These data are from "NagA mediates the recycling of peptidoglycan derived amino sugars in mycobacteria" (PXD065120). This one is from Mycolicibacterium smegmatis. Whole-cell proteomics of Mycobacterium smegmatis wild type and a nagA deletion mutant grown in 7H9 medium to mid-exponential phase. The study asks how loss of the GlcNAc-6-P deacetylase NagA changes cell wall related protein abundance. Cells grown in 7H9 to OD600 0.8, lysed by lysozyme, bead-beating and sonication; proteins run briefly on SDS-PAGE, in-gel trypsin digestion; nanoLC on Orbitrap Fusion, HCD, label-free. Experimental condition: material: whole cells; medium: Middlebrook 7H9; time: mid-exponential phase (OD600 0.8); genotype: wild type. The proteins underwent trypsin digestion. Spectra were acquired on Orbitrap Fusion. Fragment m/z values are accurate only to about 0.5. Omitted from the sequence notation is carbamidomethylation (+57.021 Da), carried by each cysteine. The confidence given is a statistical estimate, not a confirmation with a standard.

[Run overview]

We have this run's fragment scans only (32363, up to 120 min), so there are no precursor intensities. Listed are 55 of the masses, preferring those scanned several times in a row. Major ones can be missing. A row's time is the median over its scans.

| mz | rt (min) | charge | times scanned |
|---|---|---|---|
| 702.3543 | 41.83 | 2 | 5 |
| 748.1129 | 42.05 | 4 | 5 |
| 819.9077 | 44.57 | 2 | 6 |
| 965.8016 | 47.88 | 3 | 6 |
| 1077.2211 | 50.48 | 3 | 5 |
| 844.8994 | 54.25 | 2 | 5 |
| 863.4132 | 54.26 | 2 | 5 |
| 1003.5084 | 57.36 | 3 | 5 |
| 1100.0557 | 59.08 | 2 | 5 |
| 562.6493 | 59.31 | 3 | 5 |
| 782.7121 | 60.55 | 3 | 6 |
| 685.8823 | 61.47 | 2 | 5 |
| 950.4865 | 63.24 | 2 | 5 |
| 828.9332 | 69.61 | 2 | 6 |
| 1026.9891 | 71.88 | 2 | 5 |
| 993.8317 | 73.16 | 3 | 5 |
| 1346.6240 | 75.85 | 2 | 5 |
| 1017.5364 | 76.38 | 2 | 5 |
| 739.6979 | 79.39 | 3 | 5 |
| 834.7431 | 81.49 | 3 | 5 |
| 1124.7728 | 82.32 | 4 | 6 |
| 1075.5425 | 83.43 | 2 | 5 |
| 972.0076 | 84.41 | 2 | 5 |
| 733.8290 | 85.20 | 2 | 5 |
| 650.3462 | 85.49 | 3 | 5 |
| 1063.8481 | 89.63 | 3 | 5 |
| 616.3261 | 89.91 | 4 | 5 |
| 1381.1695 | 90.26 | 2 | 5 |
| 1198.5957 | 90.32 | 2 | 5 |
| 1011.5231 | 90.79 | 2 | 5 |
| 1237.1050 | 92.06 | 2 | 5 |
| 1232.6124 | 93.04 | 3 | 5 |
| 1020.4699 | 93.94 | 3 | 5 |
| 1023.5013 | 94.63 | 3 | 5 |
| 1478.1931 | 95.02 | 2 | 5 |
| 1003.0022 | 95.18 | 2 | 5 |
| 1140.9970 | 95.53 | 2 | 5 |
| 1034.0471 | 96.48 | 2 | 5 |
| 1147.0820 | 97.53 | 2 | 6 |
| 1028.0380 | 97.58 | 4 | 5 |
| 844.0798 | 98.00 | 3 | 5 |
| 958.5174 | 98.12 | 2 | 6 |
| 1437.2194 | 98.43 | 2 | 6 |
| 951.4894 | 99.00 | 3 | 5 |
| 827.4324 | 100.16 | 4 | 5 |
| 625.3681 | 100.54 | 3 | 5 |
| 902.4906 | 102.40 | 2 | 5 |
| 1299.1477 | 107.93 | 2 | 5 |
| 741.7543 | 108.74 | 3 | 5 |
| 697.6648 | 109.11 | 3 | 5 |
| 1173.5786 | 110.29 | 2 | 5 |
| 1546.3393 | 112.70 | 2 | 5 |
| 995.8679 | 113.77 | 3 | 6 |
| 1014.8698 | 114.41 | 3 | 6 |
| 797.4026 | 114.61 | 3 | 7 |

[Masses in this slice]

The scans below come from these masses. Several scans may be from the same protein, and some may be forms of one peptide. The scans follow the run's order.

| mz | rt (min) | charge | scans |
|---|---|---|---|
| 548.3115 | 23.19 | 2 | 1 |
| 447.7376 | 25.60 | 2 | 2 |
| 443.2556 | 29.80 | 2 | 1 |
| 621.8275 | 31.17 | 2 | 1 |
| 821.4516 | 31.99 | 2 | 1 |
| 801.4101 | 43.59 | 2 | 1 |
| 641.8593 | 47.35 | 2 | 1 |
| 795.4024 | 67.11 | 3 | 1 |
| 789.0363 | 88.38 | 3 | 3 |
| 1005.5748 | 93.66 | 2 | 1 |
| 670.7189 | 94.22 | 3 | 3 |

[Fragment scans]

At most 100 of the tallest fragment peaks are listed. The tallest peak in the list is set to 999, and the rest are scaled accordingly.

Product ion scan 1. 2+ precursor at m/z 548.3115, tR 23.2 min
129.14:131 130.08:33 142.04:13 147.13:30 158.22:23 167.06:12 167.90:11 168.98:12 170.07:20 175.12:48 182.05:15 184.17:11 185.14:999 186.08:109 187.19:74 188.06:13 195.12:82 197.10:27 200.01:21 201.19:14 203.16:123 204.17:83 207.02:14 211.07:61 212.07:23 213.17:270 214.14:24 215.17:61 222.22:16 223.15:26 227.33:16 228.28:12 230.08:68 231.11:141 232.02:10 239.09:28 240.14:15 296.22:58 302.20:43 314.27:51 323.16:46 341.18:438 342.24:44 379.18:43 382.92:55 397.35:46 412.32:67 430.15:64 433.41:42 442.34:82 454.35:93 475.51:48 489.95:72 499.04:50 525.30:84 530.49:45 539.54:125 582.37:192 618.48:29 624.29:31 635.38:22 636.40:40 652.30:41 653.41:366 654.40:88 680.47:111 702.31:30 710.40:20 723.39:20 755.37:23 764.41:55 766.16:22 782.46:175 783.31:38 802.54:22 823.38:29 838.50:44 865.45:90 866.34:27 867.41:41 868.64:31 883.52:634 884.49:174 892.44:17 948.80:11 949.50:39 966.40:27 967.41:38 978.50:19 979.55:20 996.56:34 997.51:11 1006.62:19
Putative IDs:
#1 VITEAGAIHGK (99%)
Protein: Peptide chain release factor 3 (prfC, I7F834)
Fragment matches:
185.14: a2
883.52: y9
341.18: y3
653.41: y7
213.17: b2
582.37: y6
782.46: y8
884.49: y9 13C
129.14: y1-H2O
539.54: precursor-H2O++
454.35: y4
865.45: y9-H2O
654.40: y7 13C
525.30: y5
204.17: y2
442.34: y9++
195.12: b2-H2O
296.22: b3-H2O
764.41: y8-H2O
314.27: b3
636.40: y7-NH3
949.50: b10
783.31: y8 13C
996.56: y10
624.29: b7-H2O
147.13: y1
866.34: y9-H2O 13C
755.37: b8
635.38: y7-H2O
997.51: y10 13C

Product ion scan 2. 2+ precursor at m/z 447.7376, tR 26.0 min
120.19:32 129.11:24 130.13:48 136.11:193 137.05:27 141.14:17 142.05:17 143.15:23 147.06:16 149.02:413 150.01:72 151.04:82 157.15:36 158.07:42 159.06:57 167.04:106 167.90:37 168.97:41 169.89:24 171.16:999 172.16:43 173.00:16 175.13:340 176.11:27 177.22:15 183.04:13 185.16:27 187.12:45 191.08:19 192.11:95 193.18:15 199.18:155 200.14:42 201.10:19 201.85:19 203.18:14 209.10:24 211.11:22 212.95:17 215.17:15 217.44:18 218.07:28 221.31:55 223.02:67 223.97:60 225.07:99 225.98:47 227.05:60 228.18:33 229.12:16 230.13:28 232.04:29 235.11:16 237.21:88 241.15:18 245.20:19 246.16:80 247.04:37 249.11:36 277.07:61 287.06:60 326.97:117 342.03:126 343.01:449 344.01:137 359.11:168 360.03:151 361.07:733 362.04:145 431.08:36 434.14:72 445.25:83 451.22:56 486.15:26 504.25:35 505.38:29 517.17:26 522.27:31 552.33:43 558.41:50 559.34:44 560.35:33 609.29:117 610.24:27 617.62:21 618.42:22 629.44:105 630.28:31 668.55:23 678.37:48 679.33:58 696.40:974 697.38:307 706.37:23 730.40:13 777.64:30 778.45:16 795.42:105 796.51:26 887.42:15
Putative IDs:
#1 VVSGTFER (99%)
Protein: Peptide chain release factor 3 (prfC, I7F834)
Fragment matches:
171.16: a2
696.40: y6
175.13: y1
697.38: y6 13C
199.18: b2
609.29: y5
795.42: y7
679.33: y6-NH3
451.22: y3
678.37: y6-H2O
552.33: y4
158.07: y1-NH3
157.15: y1-H2O
120.19: imm. F
610.24: y5 13C
796.51: y7 13C

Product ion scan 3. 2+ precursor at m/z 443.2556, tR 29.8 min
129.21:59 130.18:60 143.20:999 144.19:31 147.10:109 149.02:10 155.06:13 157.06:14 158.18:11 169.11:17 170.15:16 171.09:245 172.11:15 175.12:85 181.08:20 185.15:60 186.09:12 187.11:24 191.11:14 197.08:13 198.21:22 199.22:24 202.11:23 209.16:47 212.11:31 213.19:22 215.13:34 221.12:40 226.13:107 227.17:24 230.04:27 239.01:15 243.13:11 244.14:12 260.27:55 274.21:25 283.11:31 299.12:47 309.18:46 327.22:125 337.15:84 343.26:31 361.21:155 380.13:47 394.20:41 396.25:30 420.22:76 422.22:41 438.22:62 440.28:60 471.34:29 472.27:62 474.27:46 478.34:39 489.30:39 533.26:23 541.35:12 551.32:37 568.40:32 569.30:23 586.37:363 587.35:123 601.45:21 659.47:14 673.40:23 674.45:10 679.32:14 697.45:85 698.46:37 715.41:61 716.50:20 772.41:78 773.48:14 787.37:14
Putative IDs:
#1 GLEPQTLK (99%)
Protein: Peptide chain release factor 3 (prfC, I7F834)
Fragment matches:
143.20: a2
586.37: y5
171.09: b2
361.21: y3
587.35: y5 13C
147.10: y1
697.45: y6-H2O
472.27: y4-NH3
715.41: y6
130.18: y1-NH3
260.27: y2
489.30: y4
568.40: y5-H2O
343.26: y3-H2O
471.34: y4-H2O
716.50: y6 13C

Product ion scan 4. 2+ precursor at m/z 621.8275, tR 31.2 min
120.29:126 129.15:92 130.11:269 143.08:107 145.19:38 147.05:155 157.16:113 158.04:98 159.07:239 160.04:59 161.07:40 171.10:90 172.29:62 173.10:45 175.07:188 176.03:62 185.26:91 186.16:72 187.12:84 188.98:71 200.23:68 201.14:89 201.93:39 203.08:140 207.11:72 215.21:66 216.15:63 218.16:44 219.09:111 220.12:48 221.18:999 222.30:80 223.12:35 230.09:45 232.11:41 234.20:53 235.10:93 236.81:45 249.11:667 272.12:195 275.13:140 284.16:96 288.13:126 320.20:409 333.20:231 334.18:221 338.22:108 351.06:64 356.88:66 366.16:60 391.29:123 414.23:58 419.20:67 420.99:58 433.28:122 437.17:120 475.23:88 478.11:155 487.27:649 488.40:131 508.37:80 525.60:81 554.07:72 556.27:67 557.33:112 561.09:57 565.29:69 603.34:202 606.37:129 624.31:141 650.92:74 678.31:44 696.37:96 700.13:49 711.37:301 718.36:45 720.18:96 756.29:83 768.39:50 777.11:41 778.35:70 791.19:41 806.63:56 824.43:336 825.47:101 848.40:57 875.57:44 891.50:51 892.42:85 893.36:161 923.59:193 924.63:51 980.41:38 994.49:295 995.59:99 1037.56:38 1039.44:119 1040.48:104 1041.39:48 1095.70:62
Putative IDs:
#1 TFAVISHPDAGK (99%)
Protein: Peptide chain release factor 3 (prfC, I7F834)
Fragment matches:
221.18: a2
249.11: b2
487.27: y5
320.20: b3
824.43: y8
711.37: y7
994.49: y10
130.11: y1-NH3
923.59: y9
147.05: y1
624.31: y6
275.13: y3
488.40: y5 13C
391.29: a4
1039.44: b10
825.47: y8 13C
995.59: y10 13C
129.15: y1-H2O
187.12: y2-NH3
756.29: b7
419.20: b4
924.63: y9 13C

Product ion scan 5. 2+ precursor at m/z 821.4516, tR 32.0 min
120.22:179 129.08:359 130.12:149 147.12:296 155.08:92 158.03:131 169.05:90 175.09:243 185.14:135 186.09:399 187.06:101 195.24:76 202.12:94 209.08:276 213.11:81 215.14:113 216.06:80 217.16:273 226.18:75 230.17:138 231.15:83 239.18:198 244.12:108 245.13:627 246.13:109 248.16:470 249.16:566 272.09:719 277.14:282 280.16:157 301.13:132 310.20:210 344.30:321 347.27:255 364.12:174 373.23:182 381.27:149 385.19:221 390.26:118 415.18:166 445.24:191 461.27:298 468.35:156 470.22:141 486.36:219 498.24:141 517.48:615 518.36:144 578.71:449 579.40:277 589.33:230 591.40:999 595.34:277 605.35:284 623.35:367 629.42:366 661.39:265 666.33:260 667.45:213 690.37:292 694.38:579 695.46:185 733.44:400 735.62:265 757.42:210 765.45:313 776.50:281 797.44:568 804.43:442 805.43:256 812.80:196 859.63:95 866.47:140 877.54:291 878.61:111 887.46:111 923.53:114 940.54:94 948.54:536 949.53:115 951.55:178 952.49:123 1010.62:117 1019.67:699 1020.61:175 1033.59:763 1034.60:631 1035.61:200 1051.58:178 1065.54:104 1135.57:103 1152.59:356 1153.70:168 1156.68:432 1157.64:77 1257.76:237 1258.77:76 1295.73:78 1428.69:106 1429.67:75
Putative IDs:
#1 GDVLTHAATGKPFVTK (99%)
Protein: Peptide chain release factor 3 (prfC, I7F834)
Fragment matches:
591.40: y5
1033.59: b11-H2O
272.09: b3
1019.67: y10
1034.60: b11-H2O 13C
694.38: b7
948.54: y9
248.16: y2
578.71: y11++
1156.68: y11
623.35: b6
629.42: y12++
129.08: y1-H2O
765.45: b8
147.12: y1
877.54: y8
605.35: b6-H2O
776.50: y7
595.34: a6
735.62: y14++
666.33: a7
347.27: y3
1257.76: y12
385.19: b4
486.36: b5
695.46: b7 13C
120.22: imm. F
1051.58: b11
1020.61: y10 13C
468.35: b5-H2O
866.47: b9
230.17: y2-H2O
949.53: y9 13C
923.53: b10
878.61: y8 13C
244.12: a3
155.08: b2-H2O
1295.73: b13
1157.64: y11 13C
1258.77: y12 13C

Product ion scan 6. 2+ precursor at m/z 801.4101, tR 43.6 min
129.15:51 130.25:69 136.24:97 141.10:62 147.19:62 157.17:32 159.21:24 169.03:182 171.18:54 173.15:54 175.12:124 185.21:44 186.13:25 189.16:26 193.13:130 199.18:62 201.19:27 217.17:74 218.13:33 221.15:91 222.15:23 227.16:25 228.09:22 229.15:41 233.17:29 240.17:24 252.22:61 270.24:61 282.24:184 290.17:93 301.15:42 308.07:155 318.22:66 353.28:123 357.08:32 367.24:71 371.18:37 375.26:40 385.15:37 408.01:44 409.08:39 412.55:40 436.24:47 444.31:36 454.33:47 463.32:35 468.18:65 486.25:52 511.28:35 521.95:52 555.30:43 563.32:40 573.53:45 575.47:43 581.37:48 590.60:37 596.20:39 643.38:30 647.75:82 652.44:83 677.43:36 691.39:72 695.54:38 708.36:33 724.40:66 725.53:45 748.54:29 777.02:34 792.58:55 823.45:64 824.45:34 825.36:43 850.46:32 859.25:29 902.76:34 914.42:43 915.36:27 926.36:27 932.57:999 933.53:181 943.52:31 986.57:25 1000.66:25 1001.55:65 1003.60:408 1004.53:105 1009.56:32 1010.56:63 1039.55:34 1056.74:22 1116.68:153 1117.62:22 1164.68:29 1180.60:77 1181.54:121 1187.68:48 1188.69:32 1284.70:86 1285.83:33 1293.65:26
Putative IDs:
#1 TDTPALAPSANTSLSR (99%)
Protein: Peptide chain release factor 3 (prfC, I7F834)
Fragment matches:
932.57: y9
1003.60: y10
933.53: y9 13C
1116.68: y11
175.12: y1
1004.53: y10 13C
290.17: a3
1284.70: y13
652.44: b7-H2O
217.17: b2
318.22: b3
199.18: b2-H2O
486.25: b5
581.37: b6-H2O
1187.68: y12
563.32: y5
375.26: y3
677.43: y6
444.31: y4-H2O
1039.55: b11
1285.83: y13 13C
1188.69: y12 13C
157.17: y1-H2O
748.54: y7
189.16: a2
986.57: y10-NH3
1117.62: y11 13C

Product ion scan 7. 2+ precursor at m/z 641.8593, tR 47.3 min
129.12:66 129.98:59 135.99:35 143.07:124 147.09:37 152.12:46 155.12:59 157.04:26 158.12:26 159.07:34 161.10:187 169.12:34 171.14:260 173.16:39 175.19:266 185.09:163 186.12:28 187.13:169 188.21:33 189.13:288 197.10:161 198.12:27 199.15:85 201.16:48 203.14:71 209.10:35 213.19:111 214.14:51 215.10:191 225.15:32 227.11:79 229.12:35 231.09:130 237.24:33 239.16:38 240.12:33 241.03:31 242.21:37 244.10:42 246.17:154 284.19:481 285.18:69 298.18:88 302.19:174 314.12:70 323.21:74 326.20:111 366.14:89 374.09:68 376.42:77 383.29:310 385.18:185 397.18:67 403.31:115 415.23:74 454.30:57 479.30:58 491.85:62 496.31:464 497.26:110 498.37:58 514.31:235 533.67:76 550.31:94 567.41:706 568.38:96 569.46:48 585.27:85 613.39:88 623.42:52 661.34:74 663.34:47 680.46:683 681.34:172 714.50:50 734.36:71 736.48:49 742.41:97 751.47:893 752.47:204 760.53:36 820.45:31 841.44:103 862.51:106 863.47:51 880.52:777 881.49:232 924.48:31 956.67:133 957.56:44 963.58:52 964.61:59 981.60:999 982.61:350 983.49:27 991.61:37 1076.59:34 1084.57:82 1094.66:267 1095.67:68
Putative IDs:
#1 STLTEALALHAR (99%)
Protein: Peptide chain release factor 3 (prfC, I7F834)
Fragment matches:
981.60: y9
751.47: y7
880.52: y8
567.41: y5
680.46: y6
284.19: b3-H2O
496.31: y4
982.61: y9 13C
383.29: y3
189.13: b2
1094.66: y10
175.19: y1
171.14: b2-H2O
514.31: b5-H2O
881.49: y8 13C
752.47: y7 13C
161.10: a2
385.18: b4-H2O
302.19: b3
681.34: y6 13C
246.17: y2
403.31: b4
497.26: y4 13C
862.51: y8-H2O
568.38: y5 13C
550.31: y5-NH3
366.14: y3-NH3
585.27: b6-H2O
1095.67: y10 13C
964.61: y9-NH3
479.30: y4-NH3
963.58: y9-H2O
229.12: y2-NH3
1076.59: y10-H2O

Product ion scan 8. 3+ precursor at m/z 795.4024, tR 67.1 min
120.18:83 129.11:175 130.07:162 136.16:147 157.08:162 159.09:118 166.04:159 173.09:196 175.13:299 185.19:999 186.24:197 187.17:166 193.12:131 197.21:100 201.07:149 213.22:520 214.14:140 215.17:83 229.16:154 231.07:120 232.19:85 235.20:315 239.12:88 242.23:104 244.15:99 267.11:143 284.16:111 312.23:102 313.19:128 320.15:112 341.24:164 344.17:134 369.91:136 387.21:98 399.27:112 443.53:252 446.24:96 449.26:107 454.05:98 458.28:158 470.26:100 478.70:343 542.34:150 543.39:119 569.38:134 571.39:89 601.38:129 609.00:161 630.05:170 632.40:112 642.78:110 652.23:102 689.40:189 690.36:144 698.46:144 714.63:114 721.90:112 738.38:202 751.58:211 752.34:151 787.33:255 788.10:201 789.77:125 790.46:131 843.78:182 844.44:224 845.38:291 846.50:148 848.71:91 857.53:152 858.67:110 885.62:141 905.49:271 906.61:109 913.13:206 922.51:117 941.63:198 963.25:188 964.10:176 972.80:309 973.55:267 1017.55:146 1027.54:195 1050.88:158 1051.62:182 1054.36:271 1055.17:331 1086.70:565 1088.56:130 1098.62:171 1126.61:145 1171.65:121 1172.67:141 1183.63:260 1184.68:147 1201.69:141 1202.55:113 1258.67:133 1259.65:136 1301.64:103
Putative IDs:
#1 RGEQAPVFAAVGPMQFEVASHR (99%)
Protein: Peptide chain release factor 3 (prfC, I7F834)
Fragment matches:
478.70: b9++
175.13: y1
845.38: y7
973.55: y8
1183.63: b12
738.38: b7
1027.54: b10
129.11: a1
630.05: y11++
157.08: y1-H2O or y2++
542.34: b5
846.50: y7 13C
1184.68: b12 13C
1126.61: b11
698.46: y6
1201.69: y10
369.91: b7++
569.38: y5
1258.67: y11
1202.55: y10 13C
320.15: b6++
399.27: y3
312.23: y2
470.26: y4
120.18: imm. F

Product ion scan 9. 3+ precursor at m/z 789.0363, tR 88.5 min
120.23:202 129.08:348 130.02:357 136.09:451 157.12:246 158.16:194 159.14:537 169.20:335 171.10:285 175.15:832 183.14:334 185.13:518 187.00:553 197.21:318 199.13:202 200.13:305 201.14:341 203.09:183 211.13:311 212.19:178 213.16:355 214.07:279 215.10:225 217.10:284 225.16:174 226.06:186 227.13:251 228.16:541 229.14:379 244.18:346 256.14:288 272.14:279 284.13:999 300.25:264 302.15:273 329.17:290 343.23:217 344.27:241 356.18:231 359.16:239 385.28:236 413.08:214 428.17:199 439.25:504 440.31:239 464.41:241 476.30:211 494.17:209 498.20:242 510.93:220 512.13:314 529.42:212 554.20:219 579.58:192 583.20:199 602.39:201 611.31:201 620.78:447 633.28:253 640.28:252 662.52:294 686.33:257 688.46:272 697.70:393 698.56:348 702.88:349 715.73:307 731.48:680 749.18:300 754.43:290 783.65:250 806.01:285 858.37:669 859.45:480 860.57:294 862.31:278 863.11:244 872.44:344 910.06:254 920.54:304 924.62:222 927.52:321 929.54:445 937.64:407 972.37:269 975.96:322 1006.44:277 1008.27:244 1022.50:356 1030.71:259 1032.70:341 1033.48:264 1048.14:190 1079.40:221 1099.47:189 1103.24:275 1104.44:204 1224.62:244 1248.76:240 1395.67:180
Putative IDs:
#1 DSVINLLDTPGHADFSEDTYR (99%)
Protein: Peptide chain release factor 3 (prfC, I7F834)
Fragment matches:
284.13: b3-H2O
175.15: y1
439.25: y3
136.09: imm. Y
620.78: y10++
697.70: y12++
1032.70: y18++
975.96: y17++
806.01: y14++
862.31: y15++
302.15: b3
157.12: y1-H2O
554.20: y4
529.42: b5
120.23: imm. F
203.09: b2

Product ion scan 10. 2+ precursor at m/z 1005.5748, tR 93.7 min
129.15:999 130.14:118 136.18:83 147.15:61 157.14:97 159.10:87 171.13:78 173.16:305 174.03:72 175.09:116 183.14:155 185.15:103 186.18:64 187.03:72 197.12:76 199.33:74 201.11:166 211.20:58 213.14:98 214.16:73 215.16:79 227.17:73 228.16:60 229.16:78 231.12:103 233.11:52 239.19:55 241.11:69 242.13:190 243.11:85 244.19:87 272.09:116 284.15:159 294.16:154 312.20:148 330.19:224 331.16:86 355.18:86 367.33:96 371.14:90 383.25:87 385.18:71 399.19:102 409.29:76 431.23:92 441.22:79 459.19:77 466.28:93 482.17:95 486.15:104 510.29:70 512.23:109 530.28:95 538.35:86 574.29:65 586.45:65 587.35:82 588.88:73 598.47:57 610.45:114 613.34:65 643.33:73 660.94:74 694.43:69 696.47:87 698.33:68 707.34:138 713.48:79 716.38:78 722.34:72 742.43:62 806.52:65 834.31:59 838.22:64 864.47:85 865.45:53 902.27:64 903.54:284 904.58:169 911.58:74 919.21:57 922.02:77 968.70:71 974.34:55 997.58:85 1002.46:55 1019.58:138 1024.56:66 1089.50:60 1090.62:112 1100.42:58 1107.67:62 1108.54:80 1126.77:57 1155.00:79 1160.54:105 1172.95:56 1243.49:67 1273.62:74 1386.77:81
Putative IDs:
#1 IGLKPTPLTWPVGIAGDFK (99%)
Protein: Peptide chain release factor 3 (prfC, I7F834)
Fragment matches:
129.15: y1-H2O
903.54: y9 or b9-H2O
284.15: b3
294.16: y2
707.34: y7 or b7
610.45: b6
1090.62: b10-NH3
466.28: y4
159.10: imm. W
864.47: y16++
171.13: b2
409.29: y3
806.52: y8
1107.67: b10
147.15: y1

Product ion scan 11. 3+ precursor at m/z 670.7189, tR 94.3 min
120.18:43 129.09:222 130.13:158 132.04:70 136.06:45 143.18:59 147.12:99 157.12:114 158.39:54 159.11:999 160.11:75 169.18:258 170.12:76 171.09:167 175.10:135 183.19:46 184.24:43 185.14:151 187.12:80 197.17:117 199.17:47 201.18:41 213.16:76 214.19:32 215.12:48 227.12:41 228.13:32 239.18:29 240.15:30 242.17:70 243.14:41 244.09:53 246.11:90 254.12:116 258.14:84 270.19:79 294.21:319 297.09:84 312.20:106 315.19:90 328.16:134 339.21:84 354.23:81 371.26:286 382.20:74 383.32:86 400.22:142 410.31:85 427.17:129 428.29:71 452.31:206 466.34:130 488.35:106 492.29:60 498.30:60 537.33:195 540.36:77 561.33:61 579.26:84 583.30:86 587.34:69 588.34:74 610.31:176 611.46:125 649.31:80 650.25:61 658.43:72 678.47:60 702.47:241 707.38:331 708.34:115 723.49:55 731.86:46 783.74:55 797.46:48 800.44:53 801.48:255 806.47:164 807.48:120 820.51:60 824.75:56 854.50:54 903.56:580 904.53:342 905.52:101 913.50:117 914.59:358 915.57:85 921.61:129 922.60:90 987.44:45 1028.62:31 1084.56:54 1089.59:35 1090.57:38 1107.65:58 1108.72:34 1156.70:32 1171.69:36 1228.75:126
Same neutral mass as scan 10, in a different charge state. Recurring here: scan 10's b2, b6, b10, y1, y2, y4 and y8.
Putative IDs:
#1 IGLKPTPLTWPVGIAGDFK (99%)
Protein: Peptide chain release factor 3 (prfC, I7F834)
Fragment matches:
159.11: imm. W
903.56: y9
904.53: y9 13C
707.38: y7
294.21: y2
801.48: b16++
129.09: y1-H2O
452.31: y9++ or b9-H2O++
537.33: y5
610.31: b6
171.09: b2
806.47: y8
466.34: y4
921.61: b9
708.34: y7 13C
147.12: y1
922.60: b9 13C
354.23: b7++ or y7++
820.51: b8
143.18: a2
1107.65: b10
120.18: imm. F
1089.59: y10
1108.72: b10 13C

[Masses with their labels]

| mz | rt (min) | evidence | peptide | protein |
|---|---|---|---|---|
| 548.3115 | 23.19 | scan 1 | VITEAGAIHGK | prfC |
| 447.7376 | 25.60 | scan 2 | VVSGTFER | prfC |
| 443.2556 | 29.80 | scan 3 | GLEPQTLK | prfC |
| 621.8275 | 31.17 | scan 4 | TFAVISHPDAGK | prfC |
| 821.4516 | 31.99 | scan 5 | GDVLTHAATGKPFVTK | prfC |
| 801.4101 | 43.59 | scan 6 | TDTPALAPSANTSLSR | prfC |
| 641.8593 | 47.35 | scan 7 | STLTEALALHAR | prfC |
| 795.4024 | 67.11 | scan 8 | RGEQAPVFAAVGPMQFEVASHR | prfC |
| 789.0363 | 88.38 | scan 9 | DSVINLLDTPGHADFSEDTYR | prfC |
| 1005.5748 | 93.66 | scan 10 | IGLKPTPLTWPVGIAGDFK | prfC |
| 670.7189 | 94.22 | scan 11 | IGLKPTPLTWPVGIAGDFK | prfC |

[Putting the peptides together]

- Scans 1, 2, 3, 4, 5, 6, 7, 8, 9, 10 and 11: 10 peptides of Peptide chain release factor 3 (prfC, I7F834). These scans cover residues 13-28, 39-73, 105-125, 142-149, 186-204, 341-364 and 454-475 of its 549 residues.